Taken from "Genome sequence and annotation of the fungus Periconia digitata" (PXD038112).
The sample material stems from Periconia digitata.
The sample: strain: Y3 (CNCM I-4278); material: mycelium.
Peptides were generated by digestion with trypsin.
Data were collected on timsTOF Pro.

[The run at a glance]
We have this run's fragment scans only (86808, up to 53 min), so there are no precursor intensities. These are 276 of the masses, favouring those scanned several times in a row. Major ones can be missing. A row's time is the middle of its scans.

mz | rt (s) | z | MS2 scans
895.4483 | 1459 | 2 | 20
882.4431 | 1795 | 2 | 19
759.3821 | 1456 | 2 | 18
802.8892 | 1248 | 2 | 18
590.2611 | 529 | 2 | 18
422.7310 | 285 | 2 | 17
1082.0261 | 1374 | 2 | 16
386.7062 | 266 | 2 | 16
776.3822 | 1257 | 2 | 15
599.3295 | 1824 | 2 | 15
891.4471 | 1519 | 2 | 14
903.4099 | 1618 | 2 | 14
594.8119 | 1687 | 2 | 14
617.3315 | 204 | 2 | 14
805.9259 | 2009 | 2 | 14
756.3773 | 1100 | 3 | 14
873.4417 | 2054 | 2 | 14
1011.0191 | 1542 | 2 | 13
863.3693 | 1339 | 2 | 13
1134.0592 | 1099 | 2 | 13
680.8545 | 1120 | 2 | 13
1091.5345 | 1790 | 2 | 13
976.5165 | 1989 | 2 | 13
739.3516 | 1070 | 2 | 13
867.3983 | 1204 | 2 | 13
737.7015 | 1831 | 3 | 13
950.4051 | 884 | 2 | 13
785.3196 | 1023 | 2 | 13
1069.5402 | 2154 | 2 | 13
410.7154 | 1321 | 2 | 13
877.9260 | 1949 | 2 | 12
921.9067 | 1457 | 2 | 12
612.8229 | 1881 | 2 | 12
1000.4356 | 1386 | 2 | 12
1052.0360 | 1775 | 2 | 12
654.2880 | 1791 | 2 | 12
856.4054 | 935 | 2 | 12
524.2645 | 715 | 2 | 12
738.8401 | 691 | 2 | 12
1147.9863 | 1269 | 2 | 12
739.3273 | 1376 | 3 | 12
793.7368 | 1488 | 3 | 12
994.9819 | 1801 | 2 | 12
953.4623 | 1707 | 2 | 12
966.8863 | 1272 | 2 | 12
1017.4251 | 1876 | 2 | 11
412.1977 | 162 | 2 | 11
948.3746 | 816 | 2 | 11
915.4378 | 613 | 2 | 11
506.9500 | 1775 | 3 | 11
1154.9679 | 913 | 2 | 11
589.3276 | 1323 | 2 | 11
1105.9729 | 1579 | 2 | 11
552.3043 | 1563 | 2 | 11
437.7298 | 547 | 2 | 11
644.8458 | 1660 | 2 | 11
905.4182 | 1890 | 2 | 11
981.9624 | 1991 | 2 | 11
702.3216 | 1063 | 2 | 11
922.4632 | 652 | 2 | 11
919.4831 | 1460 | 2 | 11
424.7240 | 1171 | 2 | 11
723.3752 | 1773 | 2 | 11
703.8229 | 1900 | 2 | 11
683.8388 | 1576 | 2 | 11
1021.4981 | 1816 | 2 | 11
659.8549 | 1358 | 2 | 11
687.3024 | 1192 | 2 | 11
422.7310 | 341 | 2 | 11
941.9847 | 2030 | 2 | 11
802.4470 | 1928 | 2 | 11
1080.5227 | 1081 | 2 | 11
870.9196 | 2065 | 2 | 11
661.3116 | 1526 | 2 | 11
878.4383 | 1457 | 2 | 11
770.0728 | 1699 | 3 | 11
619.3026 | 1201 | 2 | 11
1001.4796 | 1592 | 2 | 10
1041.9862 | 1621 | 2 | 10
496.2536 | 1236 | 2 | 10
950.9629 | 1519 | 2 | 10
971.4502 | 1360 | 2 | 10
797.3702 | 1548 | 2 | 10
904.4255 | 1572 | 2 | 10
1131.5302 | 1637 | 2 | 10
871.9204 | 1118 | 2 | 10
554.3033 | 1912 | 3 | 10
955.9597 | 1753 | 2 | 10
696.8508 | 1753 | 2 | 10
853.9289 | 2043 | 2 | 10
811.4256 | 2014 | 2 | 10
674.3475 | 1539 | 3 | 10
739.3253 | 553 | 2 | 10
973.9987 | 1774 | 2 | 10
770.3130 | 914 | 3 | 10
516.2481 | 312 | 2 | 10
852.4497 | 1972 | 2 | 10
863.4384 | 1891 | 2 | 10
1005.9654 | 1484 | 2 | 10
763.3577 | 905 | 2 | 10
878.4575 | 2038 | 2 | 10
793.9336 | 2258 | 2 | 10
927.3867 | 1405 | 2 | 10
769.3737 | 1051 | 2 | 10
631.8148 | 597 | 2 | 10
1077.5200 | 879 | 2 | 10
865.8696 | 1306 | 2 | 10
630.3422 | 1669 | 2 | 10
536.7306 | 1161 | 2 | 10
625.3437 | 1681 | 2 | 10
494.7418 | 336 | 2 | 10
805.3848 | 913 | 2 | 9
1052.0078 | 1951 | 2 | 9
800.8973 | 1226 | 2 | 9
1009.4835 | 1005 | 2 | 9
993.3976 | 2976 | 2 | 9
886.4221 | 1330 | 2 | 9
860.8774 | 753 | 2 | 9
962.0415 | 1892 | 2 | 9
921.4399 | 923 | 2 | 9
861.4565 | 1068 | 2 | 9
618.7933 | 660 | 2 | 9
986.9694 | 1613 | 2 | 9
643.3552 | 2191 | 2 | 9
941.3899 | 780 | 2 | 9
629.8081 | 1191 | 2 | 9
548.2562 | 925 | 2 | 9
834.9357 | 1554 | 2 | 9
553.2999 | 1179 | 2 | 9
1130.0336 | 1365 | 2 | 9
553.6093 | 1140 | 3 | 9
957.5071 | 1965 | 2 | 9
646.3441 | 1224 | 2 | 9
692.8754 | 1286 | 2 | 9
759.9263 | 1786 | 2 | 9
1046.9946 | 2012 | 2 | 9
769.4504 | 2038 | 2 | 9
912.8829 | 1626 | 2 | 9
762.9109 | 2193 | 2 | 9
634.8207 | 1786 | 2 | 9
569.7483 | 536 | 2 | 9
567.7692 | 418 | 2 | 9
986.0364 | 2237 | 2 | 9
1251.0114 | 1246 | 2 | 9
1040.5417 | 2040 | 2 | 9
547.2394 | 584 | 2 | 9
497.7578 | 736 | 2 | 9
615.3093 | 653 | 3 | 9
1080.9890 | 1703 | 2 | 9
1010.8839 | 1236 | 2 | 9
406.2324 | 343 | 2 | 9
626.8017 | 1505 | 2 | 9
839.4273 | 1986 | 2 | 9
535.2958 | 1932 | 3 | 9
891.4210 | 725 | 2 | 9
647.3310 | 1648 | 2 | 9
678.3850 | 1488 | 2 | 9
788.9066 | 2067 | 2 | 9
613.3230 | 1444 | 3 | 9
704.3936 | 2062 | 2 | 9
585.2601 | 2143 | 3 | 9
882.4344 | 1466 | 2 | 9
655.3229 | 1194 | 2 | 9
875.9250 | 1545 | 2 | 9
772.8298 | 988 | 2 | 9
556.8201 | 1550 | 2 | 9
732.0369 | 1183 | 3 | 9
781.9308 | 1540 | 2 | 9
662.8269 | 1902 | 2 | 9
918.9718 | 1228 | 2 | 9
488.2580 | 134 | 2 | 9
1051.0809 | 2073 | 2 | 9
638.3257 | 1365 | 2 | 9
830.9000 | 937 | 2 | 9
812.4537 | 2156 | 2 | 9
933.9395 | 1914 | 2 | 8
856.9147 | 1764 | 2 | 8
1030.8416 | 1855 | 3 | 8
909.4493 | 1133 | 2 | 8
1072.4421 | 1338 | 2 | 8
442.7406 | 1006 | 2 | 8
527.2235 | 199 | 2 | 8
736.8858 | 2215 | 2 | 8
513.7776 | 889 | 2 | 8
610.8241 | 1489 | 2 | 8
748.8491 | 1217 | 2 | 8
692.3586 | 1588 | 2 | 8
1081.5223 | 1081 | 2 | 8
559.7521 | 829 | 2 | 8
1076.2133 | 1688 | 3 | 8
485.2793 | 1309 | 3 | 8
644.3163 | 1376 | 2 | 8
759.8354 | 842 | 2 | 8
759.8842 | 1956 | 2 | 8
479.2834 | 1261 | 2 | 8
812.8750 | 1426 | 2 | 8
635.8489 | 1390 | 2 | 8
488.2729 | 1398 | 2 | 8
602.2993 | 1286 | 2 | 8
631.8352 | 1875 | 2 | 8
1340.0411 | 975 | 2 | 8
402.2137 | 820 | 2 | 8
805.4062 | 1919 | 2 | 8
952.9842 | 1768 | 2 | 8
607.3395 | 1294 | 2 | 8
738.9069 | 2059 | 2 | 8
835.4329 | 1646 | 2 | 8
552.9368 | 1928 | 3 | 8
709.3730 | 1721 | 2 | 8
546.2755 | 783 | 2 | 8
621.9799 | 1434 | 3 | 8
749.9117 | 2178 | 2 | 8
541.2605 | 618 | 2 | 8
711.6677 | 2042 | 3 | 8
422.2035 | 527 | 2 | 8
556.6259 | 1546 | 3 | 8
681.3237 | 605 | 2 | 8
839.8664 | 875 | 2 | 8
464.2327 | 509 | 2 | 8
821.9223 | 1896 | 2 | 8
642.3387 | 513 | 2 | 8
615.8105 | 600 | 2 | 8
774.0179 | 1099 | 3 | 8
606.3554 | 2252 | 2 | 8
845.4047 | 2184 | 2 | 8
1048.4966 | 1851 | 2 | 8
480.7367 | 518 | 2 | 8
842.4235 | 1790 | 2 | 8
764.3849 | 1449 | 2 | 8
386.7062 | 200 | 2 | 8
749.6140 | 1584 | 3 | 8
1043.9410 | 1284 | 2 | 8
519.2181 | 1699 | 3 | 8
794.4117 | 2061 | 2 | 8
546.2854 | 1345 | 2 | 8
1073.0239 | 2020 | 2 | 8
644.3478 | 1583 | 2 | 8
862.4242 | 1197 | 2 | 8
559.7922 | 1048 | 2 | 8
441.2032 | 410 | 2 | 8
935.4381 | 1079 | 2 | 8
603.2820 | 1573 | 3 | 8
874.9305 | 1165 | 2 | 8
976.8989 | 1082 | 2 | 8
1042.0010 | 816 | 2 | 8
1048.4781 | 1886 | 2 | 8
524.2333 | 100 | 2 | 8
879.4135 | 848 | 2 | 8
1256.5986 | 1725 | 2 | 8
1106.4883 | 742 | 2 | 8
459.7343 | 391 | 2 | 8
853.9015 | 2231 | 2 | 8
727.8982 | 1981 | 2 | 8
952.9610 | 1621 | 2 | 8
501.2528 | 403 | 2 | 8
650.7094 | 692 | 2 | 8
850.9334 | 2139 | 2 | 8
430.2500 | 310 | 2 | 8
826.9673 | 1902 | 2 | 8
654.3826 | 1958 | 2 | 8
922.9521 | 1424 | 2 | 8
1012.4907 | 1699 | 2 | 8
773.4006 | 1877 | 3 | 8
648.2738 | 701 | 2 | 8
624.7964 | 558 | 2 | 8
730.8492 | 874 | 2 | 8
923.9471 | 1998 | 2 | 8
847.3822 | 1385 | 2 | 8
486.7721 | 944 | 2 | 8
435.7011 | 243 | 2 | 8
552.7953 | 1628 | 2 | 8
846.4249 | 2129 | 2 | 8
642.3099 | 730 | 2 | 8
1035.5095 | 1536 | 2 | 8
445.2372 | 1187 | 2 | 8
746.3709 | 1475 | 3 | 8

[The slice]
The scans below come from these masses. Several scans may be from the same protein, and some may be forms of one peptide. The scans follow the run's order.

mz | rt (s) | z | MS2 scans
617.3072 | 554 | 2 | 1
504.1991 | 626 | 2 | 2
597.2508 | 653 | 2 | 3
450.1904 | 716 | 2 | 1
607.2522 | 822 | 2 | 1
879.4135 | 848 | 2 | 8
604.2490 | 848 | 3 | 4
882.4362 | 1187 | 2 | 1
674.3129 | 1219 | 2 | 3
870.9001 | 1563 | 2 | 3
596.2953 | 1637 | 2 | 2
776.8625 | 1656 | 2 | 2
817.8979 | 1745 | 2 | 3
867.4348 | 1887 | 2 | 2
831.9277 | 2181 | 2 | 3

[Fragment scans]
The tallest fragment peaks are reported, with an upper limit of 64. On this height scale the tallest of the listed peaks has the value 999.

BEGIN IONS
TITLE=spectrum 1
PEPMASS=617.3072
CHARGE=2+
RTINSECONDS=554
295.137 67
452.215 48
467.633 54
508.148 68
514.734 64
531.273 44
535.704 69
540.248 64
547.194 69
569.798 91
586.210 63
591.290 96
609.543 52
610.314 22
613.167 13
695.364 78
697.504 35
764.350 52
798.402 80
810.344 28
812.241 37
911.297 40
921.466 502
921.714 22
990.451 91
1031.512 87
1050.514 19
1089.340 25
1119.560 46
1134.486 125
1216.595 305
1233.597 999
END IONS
Leading candidate: PSQPEPQPEPK
Assignment confidence: favoured, 70%
Other contenders: something unlisted - outside chance, 30%
Peak labels:
ion	m/z
b3-H2O	295.137
internal QPEP	452.215
y6	695.364
b7	764.350
y8	921.466
b9	990.451
y9-H2O	1031.512

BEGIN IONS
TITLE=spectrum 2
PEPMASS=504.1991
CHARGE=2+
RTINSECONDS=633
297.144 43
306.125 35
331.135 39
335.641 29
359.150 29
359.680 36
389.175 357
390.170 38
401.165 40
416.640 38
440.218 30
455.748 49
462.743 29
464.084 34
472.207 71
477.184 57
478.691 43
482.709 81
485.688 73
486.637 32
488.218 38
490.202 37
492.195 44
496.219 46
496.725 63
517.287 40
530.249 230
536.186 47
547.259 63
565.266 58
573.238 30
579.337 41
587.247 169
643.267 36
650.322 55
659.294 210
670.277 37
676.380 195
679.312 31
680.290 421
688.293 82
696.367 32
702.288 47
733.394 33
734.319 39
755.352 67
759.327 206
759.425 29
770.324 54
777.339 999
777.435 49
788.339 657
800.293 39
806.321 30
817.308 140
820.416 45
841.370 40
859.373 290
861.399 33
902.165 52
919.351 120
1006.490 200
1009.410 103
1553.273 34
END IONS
Leading candidate: DDPDKMDTA
Assignment confidence: secure, 99%
Peak labels:
ion	m/z
y3	306.125
y7++	389.175
y5-H2O	547.259
y5	565.266
internal PDKMD	587.247
y6	680.290
internal PDKMDT	688.293
b6	702.288
y7-H2O	759.327
y7	777.339
b7	817.308

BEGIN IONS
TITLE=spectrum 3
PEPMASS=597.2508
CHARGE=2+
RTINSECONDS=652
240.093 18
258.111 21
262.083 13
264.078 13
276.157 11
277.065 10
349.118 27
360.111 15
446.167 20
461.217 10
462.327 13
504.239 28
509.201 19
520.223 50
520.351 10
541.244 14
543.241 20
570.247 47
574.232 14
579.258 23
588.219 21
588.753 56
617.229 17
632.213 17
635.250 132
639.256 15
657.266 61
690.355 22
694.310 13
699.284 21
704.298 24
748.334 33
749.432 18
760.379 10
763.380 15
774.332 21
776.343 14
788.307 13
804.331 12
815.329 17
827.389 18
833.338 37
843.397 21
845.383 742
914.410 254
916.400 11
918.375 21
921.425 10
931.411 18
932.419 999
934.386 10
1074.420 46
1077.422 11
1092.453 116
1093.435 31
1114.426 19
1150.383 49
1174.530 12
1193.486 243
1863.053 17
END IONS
Leading candidate: TC(cam)SPIDEDEK
Assignment confidence: secure, 99%
Peak labels:
ion	m/z
b2	262.083
y2	276.157
b3	349.118
b4	446.167
y4	520.223
b5-H2O	541.244
y5-H2O	617.229
y5	635.250
internal PIDEDE	699.284
y6	748.334
y7-H2O	827.389
y7	845.383
y8-H2O	914.410
y8	932.419
y9-H2O	1074.420
y9	1092.453

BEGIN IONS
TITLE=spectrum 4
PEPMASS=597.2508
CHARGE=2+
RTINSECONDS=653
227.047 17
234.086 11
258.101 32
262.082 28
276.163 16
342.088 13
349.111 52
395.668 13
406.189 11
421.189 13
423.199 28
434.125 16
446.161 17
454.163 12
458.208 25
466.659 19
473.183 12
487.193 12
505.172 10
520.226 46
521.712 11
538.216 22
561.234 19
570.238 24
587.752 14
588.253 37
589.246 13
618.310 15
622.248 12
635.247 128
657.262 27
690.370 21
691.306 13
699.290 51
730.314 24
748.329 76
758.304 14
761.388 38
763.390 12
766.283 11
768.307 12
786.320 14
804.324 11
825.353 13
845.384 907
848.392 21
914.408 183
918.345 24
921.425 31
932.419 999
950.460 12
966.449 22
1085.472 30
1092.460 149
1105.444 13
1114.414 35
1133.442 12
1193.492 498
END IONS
The same precursor as scan 3 and at about the same time. Shared peaks include that scan's b3, b4, y4, y5, y6, y7, y8 and y9.
Leading candidate: TC(cam)SPIDEDEK
Assignment confidence: secure, 99%
Peak labels:
ion	m/z
a2	234.086
b2	262.082
b3	349.111
y7++	423.199
b4	446.161
y8-NH3++	458.208
internal IDED	473.183
y4	520.226
y9-NH3++	538.216
internal PIDED	570.238
prec-H2O++	588.253
y5	635.247
y6-H2O	730.314
y6	748.329
y7	845.384
y8-H2O	914.408
b8	918.345
y8	932.419
y9	1092.460
prec	1193.492

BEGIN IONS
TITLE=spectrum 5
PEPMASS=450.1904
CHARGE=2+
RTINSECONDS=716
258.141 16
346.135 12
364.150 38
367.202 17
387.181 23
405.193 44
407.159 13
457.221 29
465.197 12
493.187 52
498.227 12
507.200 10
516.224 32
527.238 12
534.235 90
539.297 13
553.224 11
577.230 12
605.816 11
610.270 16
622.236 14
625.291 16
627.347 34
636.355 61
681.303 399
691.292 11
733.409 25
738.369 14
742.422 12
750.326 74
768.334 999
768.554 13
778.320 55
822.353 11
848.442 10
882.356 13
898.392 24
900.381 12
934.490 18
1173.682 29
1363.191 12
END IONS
Leading candidate: MSFEEEK
Assignment confidence: secure, 99%
Peak labels:
ion	m/z
y2-H2O	258.141
internal SFE	364.150
y3-H2O	387.181
y3	405.193
y4-H2O	516.224
y4	534.235
y5	681.303
y6-H2O	750.326
y6	768.334

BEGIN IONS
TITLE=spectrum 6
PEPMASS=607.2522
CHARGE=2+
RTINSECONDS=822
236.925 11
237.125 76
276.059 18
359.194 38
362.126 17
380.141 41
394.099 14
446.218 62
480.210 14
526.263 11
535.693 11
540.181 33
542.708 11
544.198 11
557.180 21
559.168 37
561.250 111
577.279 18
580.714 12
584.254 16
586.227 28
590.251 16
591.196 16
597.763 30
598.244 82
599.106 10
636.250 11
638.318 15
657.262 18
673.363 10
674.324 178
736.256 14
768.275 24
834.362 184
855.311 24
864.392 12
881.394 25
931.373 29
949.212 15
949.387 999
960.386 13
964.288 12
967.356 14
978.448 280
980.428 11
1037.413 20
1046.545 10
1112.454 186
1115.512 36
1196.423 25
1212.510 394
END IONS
Leading candidate: TYDC(cam)LDSPDK
Assignment confidence: secure, 99%
Peak labels:
ion	m/z
a2	237.125
y3	359.194
b3-H2O	362.126
b3	380.141
y4	446.218
b4	540.181
y5	561.250
prec-H2O++	598.244
y6	674.324
b6	768.275
y7	834.362
b7	855.311
y8-H2O	931.373
y8	949.387
y9	1112.454

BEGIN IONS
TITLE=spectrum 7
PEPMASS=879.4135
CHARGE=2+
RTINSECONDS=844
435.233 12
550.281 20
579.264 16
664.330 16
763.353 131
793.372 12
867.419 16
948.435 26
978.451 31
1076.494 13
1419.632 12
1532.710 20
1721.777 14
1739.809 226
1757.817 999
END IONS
Leading candidate: QPLLDDQGQPSGSGSGSK
Assignment confidence: probable, 90%
Peak labels:
ion	m/z
b5-NH3	550.281
b6-H2O	664.330
y9	763.353
b7-NH3	793.372
b8	867.419
y11	948.435
b9-NH3	978.451
y12	1076.494
y15	1419.632
y16	1532.710
prec	1757.817

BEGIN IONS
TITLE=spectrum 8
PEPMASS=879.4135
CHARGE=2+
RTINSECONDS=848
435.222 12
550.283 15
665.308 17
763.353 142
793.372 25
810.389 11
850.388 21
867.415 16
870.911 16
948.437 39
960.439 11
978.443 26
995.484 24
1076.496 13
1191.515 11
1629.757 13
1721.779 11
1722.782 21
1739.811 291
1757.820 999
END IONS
Same precursor as scan 7 and at about the same time. The peaks in common include that scan's b8, y9, y11 and y12.
Leading candidate: QPLLDDQGQPSGSGSGSK
Assignment confidence: probable, 90%
Peak labels:
ion	m/z
y5	435.222
b5-NH3	550.283
b6-NH3	665.308
y9	763.353
b7-NH3	793.372
b7	810.389
b8-NH3	850.388
b8	867.415
prec-NH3++	870.911
y11	948.437
b9-NH3	978.443
b9	995.484
y12	1076.496
y13	1191.515
y17	1629.757
prec	1757.820

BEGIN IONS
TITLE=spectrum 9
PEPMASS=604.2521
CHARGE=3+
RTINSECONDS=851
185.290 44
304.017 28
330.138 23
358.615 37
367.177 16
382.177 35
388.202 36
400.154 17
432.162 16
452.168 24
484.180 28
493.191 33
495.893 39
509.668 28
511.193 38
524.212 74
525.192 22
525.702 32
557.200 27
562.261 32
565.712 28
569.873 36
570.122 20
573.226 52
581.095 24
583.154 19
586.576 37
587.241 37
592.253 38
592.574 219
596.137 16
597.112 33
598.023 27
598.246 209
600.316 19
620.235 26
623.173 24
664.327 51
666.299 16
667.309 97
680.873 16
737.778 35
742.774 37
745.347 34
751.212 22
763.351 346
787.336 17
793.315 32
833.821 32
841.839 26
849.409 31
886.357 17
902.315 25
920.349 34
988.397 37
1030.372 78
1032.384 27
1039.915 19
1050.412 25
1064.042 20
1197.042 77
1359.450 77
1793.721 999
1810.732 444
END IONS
Leading candidate: QPLLDDQGQPSGSGSGSK + an iron(III) ion in place of three protons (+52.911 Da) (site open)
Assignment confidence: uncertain, 40%
Other contenders: something unlisted - uncertain, 60%
Peak labels:
ion	m/z
y9++	382.177
prec-H2O+++	598.246
y8	666.299
y9-H2O	745.347
y9	763.351
y16++	793.315
y17++	841.839
b8-H2O	902.315
b9-H2O	1030.372
y14	1359.450
prec	1810.732

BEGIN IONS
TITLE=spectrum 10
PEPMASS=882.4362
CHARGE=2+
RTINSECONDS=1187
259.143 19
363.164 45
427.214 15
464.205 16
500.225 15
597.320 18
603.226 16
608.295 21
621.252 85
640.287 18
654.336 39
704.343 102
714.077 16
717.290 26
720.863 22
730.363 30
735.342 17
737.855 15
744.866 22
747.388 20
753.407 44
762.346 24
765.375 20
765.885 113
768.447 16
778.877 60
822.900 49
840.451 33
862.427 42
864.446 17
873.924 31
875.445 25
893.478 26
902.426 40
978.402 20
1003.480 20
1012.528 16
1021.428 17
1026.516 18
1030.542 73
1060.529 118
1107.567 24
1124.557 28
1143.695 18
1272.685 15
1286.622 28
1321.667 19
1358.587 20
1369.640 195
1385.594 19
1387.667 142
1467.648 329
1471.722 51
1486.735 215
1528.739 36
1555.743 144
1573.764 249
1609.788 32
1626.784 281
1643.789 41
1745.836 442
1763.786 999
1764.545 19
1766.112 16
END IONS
Leading candidate: YAQEEIKPTPETVSAT
Assignment confidence: secure, 99%
Peak labels:
ion	m/z
b3	363.164
internal PETV	427.214
b5	621.252
y7	704.343
y14++	765.375
b14-NH3++	778.877
b15++	822.900
b7	862.427
prec-NH3++	873.924
y10-H2O	1012.528
y10	1030.542
b9	1060.529
b11	1286.622
b12-H2O	1369.640
b12	1387.667
b13	1486.735
b14-H2O	1555.743
b14	1573.764
b15-H2O	1626.784

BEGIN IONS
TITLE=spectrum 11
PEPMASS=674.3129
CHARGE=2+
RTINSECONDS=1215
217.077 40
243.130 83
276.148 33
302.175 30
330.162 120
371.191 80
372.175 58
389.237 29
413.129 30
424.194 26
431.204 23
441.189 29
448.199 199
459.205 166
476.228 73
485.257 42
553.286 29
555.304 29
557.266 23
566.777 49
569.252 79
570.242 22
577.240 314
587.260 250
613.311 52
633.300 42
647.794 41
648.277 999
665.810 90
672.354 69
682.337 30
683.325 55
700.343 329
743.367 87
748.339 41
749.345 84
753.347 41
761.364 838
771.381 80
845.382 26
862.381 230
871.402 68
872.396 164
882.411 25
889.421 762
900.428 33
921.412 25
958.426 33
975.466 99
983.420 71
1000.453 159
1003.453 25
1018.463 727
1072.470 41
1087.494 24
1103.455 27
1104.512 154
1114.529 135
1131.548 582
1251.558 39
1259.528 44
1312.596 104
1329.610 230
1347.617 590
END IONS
Leading candidate: SELEQIAEGDEK
Assignment confidence: secure, 99%
Peak labels:
ion	m/z
b2	217.077
y2	276.148
b3	330.162
internal LEQ	371.191
y7-H2O++	372.175
b4-H2O	441.189
y4	448.199
b4	459.205
y10-H2O++	557.266
b5-H2O	569.252
b5-NH3	570.242
y5	577.240
b5	587.260
y6	648.277
prec-NH3++	665.810
a6	672.354
b6-H2O	682.337
b6-NH3	683.325
b6	700.343
y7	761.364
b7	771.381
y8-H2O	871.402
y8-NH3	872.396
b8-H2O	882.411
y8	889.421
b8	900.428
y9-H2O	1000.453
y9	1018.463
b10	1072.470
y10-NH3	1114.529
y10	1131.548
prec	1347.617
Likely interfering peptide: IEELNDDETLR/2 at m/z 673.82, with b2 243.130, b4 485.257, y6 748.339, y7 862.381, y8 975.466, y9 1104.512

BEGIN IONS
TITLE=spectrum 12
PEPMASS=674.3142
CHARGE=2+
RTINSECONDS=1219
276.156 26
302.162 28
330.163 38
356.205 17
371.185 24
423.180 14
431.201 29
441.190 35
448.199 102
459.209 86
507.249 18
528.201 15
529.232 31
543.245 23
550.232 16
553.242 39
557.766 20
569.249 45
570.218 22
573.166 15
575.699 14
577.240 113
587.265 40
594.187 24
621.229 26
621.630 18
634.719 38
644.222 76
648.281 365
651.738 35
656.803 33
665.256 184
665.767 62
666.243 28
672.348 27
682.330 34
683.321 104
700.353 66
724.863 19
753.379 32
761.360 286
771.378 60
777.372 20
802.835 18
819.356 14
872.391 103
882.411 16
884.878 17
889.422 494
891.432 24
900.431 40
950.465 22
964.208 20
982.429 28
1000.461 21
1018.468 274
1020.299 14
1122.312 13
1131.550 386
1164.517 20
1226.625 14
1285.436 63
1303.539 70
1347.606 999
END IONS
The same precursor as scan 11 and at about the same time. Shared peaks include scan 11's y2, y4, y5, y6, y7, y8, y9 and y10.
Leading candidate: SELEQIAEGDEK
Assignment confidence: secure, 99%
Peak labels:
ion	m/z
y2	276.156
b3	330.163
b4-H2O	441.190
y4	448.199
b4	459.209
y10-NH3++	557.766
b5-H2O	569.249
y5	577.240
b5	587.265
y6	648.281
b6-H2O	682.330
b6-NH3	683.321
b6	700.353
b7-H2O	753.379
y7	761.360
b7	771.378
y8-NH3	872.391
b8-H2O	882.411
y8	889.422
b8	900.431
y9-H2O	1000.461
y9	1018.468
y10	1131.550

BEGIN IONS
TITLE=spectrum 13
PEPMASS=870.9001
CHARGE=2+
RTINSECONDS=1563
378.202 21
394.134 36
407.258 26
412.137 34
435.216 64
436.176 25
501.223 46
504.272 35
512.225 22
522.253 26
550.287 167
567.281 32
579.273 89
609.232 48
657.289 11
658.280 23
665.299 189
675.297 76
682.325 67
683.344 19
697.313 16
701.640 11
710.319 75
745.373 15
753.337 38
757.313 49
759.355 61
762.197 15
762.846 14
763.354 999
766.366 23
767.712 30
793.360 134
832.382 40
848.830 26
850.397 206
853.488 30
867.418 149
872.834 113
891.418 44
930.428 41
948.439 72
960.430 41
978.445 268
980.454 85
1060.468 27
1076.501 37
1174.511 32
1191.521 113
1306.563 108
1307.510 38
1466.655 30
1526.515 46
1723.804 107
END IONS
Against scan 7, this peptide measures about 17.03 Da lighter. The peaks in common include that scan's y9, y11 and y12. Moved by the same mass: scan 7's b8 to 850.397.
Leading candidate: (pyro)-QPLLDDQGQPSGSGSGSK
Assignment confidence: secure, 99%
Peak labels:
ion	m/z
y4	378.202
y5	435.216
y6	522.253
b5	550.287
y7	579.273
y15++	710.319
y9	763.354
b7	793.360
b8-H2O	832.382
b8	850.397
y10	891.418
y11-H2O	930.428
y11	948.439
b9-H2O	960.430
b9	978.445
y12	1076.501
y13-NH3	1174.511
y13	1191.521
y14	1306.563

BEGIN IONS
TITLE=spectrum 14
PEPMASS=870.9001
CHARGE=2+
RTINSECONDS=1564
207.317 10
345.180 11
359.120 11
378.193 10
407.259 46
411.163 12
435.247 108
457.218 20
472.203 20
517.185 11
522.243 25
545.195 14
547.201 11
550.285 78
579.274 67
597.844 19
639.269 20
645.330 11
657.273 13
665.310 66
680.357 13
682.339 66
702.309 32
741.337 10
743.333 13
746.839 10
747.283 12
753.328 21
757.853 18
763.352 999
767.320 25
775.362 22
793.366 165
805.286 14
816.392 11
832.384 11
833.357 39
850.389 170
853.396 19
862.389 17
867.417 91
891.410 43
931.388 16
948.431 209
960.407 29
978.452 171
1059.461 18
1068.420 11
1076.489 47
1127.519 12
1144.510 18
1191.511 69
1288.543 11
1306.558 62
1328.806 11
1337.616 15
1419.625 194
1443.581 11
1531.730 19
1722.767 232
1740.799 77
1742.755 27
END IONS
The same precursor as scan 13 and at about the same time. Recurring here: that scan's y4, y6, y7, y9, y10, y11, y12 and y13.
Leading candidate: (pyro)-QPLLDDQGQPSGSGSGSK
Assignment confidence: secure, 99%
Peak labels:
ion	m/z
internal DDQ	359.120
y4	378.193
internal LDDQ	472.203
y6	522.243
b5	550.285
y7	579.274
b6	665.310
internal PLLDDQ	682.339
y16-H2O++	757.853
y9	763.352
b7-H2O	775.362
b7	793.366
b8-H2O	832.384
b8-NH3	833.357
b8	850.389
prec-NH3++	862.389
y10	891.410
y11	948.431
b9	978.452
y12-NH3	1059.461
y12	1076.489
b11-H2O	1144.510
y13	1191.511
y15	1419.625
prec	1740.799

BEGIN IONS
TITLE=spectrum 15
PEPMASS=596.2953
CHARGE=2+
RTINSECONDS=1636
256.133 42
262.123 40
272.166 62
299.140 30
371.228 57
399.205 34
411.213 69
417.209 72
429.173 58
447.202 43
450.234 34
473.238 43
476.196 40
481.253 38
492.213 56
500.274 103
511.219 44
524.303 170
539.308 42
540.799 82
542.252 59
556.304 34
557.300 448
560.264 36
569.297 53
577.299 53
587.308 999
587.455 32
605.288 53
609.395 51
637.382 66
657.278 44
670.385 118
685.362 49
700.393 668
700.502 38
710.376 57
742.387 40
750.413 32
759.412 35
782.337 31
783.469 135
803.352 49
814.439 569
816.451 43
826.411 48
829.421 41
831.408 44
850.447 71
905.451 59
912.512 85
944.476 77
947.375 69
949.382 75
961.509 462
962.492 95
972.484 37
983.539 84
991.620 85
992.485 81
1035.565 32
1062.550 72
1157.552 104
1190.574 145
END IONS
Leading candidate: ETFNLSEVPR
Assignment confidence: secure, 99%
Peak labels:
ion	m/z
y2	272.166
y7-NH3++	399.205
y8++	481.253
b4	492.213
y4	500.274
y5-H2O	569.297
y5	587.308
b5	605.288
y6	700.393
b7-H2O	803.352
y7	814.439
y8-NH3	944.476
y8	961.509
y9	1062.550

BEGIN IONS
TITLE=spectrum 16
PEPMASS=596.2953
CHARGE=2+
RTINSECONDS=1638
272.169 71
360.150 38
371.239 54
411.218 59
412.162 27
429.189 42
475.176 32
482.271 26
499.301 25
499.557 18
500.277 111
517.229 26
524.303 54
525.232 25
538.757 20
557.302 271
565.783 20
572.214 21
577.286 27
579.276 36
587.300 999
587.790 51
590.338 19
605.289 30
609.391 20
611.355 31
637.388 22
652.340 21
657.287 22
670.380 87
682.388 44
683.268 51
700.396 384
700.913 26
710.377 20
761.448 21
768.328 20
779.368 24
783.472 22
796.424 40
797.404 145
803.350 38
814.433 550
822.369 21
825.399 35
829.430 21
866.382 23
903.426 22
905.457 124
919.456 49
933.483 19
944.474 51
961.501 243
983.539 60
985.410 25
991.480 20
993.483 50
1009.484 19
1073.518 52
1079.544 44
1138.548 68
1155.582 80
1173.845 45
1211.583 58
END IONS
Same precursor as scan 15 and at about the same time. The peaks in common include that scan's b5, y2, y4, y6, y7 and y8.
Leading candidate: ETFNLSEVPR
Assignment confidence: secure, 99%
Peak labels:
ion	m/z
y2	272.169
b3-H2O	360.150
y3	371.239
b4-NH3	475.176
y4-H2O	482.271
y4	500.277
prec-H2O++	587.300
prec-NH3++	587.790
b5	605.289
y6-H2O	682.388
y6	700.396
y7-H2O	796.424
y7-NH3	797.404
b7-H2O	803.350
y7	814.433
y8-NH3	944.474
y8	961.501

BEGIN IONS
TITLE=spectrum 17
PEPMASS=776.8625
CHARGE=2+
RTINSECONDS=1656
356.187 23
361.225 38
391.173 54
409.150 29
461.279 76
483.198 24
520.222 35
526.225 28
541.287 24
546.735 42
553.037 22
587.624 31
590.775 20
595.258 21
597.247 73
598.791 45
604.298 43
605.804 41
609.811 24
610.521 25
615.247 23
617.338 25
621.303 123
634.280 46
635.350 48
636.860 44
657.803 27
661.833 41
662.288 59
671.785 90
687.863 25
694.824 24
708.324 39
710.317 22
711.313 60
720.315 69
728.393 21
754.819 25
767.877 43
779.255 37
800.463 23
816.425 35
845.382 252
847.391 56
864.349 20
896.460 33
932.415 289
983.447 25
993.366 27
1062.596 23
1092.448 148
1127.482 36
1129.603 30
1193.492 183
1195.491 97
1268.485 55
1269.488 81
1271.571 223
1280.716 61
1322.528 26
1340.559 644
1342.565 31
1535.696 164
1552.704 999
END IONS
Against scan 3, this peptide measures about 359.22 Da heavier. Recurring here: scan 3's y4, y7, y8 and y9. Moved by the same mass: that scan's b2 to 621.303 (b5 here).
Leading candidate: IVFTC(cam)SPIDEDEK
Assignment confidence: secure, 99%
Peak labels:
ion	m/z
internal FTC(cam)	409.150
b4	461.279
y4	520.222
y10++	597.247
b5	621.303
y12-H2O++	711.313
y12++	720.315
y7	845.382
y8	932.415
y9	1092.448
y10	1193.492
y11	1340.559
prec	1552.704

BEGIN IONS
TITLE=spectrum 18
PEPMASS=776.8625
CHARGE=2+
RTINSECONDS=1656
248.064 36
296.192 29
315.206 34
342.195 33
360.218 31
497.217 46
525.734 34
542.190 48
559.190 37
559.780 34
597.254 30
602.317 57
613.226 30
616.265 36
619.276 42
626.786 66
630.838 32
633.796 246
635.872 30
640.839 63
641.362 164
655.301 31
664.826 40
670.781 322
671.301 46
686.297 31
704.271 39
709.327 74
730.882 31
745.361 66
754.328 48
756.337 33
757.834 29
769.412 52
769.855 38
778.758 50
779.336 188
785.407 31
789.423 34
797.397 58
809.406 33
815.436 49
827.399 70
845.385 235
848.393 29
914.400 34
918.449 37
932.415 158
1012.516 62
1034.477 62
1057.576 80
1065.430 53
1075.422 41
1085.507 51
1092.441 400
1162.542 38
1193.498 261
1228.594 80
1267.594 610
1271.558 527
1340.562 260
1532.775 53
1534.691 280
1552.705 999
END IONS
The same precursor as scan 17 and at about the same time. Shared peaks include that scan's y7, y8, y9, y10, y10++ and y11.
Leading candidate: IVFTC(cam)SPIDEDEK
Assignment confidence: secure, 99%
Peak labels:
ion	m/z
y10++	597.254
y11++	670.781
y7	845.385
y8-H2O	914.400
y8	932.415
y9-NH3	1075.422
y9	1092.441
b10	1162.542
y10	1193.498
y11	1340.562
prec	1552.705

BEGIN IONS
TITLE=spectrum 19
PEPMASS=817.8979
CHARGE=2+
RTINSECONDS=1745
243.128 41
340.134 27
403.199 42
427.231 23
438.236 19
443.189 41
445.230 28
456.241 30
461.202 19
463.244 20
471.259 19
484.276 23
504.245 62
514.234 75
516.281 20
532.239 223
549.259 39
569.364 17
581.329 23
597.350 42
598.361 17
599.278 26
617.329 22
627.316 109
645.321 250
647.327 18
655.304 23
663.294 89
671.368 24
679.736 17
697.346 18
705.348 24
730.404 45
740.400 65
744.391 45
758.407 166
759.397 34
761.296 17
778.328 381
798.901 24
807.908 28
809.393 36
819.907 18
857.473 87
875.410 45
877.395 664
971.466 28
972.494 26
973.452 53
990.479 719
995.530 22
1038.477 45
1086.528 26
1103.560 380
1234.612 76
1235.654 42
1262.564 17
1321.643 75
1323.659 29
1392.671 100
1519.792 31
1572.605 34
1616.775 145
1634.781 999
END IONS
Leading candidate: LEASMIIVDNSEASR
Assignment confidence: secure, 99%
Peak labels:
ion	m/z
internal ASMI	403.199
a5	504.245
b5-H2O	514.234
b5	532.239
y5	549.259
a6	617.329
b6-H2O	627.316
b6	645.321
y6	663.294
b7-H2O	740.400
b7	758.407
y7-NH3	761.296
y7	778.328
prec-NH3++	809.393
b8	857.473
y8	877.395
b9	972.494
y9-NH3	973.452
y9	990.479
y10-NH3	1086.528
y10	1103.560
y11	1234.612
y12	1321.643
y13	1392.671

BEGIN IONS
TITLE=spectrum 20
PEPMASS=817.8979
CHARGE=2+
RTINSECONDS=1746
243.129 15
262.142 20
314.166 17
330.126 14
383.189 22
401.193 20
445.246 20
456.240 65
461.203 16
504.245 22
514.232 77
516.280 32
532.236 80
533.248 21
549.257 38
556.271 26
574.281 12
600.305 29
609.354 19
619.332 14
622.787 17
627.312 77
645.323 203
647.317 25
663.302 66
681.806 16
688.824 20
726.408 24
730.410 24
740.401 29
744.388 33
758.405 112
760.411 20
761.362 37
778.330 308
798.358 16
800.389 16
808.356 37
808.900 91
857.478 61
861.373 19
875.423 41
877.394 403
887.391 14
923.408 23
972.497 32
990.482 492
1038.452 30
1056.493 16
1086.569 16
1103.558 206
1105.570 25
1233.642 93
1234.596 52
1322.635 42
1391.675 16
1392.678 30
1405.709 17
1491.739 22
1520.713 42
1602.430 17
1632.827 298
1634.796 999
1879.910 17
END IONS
The same precursor as scan 19 and at about the same time. Shared peaks include that scan's y5, y6, y7, y8, y9, y10, y11 and y13.
Leading candidate: LEASMIIVDNSEASR
Assignment confidence: secure, 99%
Peak labels:
ion	m/z
b2	243.129
b3	314.166
b4-H2O	383.189
b4	401.193
internal SMII	445.246
a5	504.245
b5-H2O	514.232
b5	532.236
y5	549.257
b6-H2O	627.312
b6	645.323
y6	663.302
a7	730.410
b7-H2O	740.401
b7	758.405
y14++	761.362
y7	778.330
prec-H2O++	808.900
b8	857.478
y8	877.394
b9	972.497
y9	990.482
y10	1103.558
y11	1234.596
y13	1392.678
prec	1634.796

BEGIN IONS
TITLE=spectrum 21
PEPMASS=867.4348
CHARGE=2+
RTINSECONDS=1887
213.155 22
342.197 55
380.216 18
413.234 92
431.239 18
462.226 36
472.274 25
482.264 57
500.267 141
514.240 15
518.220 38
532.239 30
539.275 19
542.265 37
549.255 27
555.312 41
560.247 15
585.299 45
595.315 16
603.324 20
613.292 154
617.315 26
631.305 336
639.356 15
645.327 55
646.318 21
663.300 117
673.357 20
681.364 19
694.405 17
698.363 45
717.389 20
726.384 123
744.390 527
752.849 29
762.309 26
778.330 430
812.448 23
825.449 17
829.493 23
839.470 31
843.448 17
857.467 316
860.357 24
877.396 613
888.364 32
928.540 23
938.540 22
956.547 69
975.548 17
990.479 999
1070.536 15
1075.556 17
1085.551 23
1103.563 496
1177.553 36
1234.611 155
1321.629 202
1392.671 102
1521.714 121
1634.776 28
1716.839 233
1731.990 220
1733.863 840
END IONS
Compared with scan 19, the neutral mass is about 99.07 Da heavier. Recurring here: scan 19's y6, y7, y8, y9, y10, y11, y12 and y13. Moved by the same mass: scan 19's b5 to 631.305 (b6 here), b6 to 744.390 (b7 here), b7 to 857.467 (b8 here), b8 to 956.547 (b9 here).
Leading candidate: VLEASMIIVDNSEASR
Assignment confidence: secure, 99%
Peak labels:
ion	m/z
b2	213.155
b3	342.197
b4	413.234
y4	462.226
a5	472.274
b5-H2O	482.264
b5	500.267
y5-NH3	532.239
y5	549.255
b6-H2O	613.292
b6	631.305
y6	663.300
b7-H2O	726.384
b7	744.390
y14-NH3++	752.849
y7	778.330
b8-H2O	839.470
b8	857.467
y8-NH3	860.357
y8	877.396
a9	928.540
b9-H2O	938.540
b9	956.547
y9	990.479
y10-H2O	1085.551
y10	1103.563
y11	1234.611
y12	1321.629
y13	1392.671
y14	1521.714
y15	1634.776
prec	1733.863

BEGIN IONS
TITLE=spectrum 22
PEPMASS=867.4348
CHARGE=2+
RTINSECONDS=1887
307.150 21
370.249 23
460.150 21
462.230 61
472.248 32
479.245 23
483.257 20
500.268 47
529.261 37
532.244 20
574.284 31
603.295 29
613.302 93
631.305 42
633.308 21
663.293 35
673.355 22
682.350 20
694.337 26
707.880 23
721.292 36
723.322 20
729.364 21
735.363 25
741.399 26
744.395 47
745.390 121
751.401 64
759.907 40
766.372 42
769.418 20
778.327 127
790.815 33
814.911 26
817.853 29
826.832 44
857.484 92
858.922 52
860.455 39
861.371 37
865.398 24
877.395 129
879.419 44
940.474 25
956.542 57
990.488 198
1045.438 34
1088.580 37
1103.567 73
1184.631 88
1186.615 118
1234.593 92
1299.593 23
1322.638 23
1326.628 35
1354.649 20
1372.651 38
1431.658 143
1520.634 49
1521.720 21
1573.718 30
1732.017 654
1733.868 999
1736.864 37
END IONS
The same precursor as scan 21 and at about the same time. Shared peaks include that scan's y4, y6, y7, y8, y9, y10, y11 and y14.
Leading candidate: VLEASMIIVDNSEASR
Assignment confidence: secure, 99%
Peak labels:
ion	m/z
y4	462.230
b5	500.268
y5-NH3	532.244
b6-H2O	613.302
b6	631.305
y6	663.293
b7	744.395
y7	778.327
b8	857.484
prec-NH3++	858.922
y8	877.395
b9	956.542
y9	990.488
y10	1103.567
y11	1234.593
y14	1521.720
prec	1733.868

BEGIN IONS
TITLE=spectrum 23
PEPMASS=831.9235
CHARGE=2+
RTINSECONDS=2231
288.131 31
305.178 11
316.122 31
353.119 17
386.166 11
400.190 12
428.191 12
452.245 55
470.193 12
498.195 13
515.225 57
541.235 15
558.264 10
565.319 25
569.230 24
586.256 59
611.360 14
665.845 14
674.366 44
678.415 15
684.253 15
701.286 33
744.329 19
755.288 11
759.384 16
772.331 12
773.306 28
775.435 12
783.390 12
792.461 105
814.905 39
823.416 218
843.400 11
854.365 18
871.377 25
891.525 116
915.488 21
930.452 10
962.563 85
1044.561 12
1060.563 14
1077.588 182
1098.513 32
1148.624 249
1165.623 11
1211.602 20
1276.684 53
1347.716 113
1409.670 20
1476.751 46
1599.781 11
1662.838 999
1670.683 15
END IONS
Leading candidate: WEAQADAVNLIFSAK
Assignment confidence: secure, 99%
Peak labels:
ion	m/z
a2	288.131
y3	305.178
b2	316.122
internal AQAD	386.166
y4	452.245
b4-NH3	498.195
b4	515.225
a5	558.264
b5-NH3	569.230
b5	586.256
y13-NH3++	665.845
y13++	674.366
y6	678.415
b6-NH3	684.253
b6	701.286
a7	744.329
b7-NH3	755.288
b7	772.331
y7-NH3	775.435
y7	792.461
prec-NH3++	823.416
a8	843.400
b8-NH3	854.365
b8	871.377
y8	891.525
y9	962.563
y10-NH3	1060.563
y10	1077.588
b10	1098.513
y11	1148.624
b11	1211.602
y12	1276.684
y13	1347.716
y14	1476.751
prec	1662.838

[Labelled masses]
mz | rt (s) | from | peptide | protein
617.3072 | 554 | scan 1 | PSQPEPQPEPK (uncertain) | Uncharacterized protein (A0A9W4XKY1), if the peptide is right
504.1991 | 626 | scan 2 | DDPDKMDTA | VWFA domain-containing protein (A0A9W4UAW7)
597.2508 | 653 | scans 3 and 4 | TC(cam)SPIDEDEK | VWFA domain-containing protein (A0A9W4UAW7)
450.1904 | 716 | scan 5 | MSFEEEK | VWFA domain-containing protein (A0A9W4UAW7)
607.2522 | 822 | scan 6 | TYDC(cam)LDSPDK | Uncharacterized protein (A0A9W4XKY1)
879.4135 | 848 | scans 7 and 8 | QPLLDDQGQPSGSGSGSK | VWFA domain-containing protein (A0A9W4UAW7)
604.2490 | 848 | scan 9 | QPLLDDQGQPSGSGSGSK + an iron(III) ion in place of three protons (+52.911 Da) (site open) (only a guess) | VWFA domain-containing protein (A0A9W4UAW7), if the peptide is right
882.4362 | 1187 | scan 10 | YAQEEIKPTPETVSAT | Mitochondrial inner membrane protein 1 (A0A9W4XMF9)
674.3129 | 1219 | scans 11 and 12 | SELEQIAEGDEK | VWFA domain-containing protein (A0A9W4UAW7)
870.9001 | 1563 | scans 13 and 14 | (pyro)-QPLLDDQGQPSGSGSGSK | VWFA domain-containing protein (A0A9W4UAW7)
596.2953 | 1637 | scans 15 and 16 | ETFNLSEVPR | Mitochondrial inner membrane protein 1 (A0A9W4XMF9)
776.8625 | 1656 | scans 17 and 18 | IVFTC(cam)SPIDEDEK | VWFA domain-containing protein (A0A9W4UAW7)
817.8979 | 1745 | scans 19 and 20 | LEASMIIVDNSEASR | VWFA domain-containing protein (A0A9W4UAW7)
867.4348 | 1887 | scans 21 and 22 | VLEASMIIVDNSEASR | VWFA domain-containing protein (A0A9W4UAW7)
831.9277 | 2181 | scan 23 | WEAQADAVNLIFSAK | VWFA domain-containing protein (A0A9W4UAW7)

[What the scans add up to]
- Scans 2, 3, 4, 5, 7, 8, 11, 12, 13, 14, 17, 18, 19, 20, 21, 22 and 23: 9 peptides of VWFA domain-containing protein (PDIGIT_LOCUS4615, A0A9W4UAW7). These scans cover residues 2-17, 26-40, 111-123, 238-244, 261-290 and 294-302 of its 302 residues. Scan 9 may belong here too.
- Scans 10, 15 and 16: 2 peptides of Mitochondrial inner membrane protein 1 (PDIGIT_LOCUS3498, A0A9W4XMF9). These scans cover residues 73-88 and 123-132 of its 342 residues.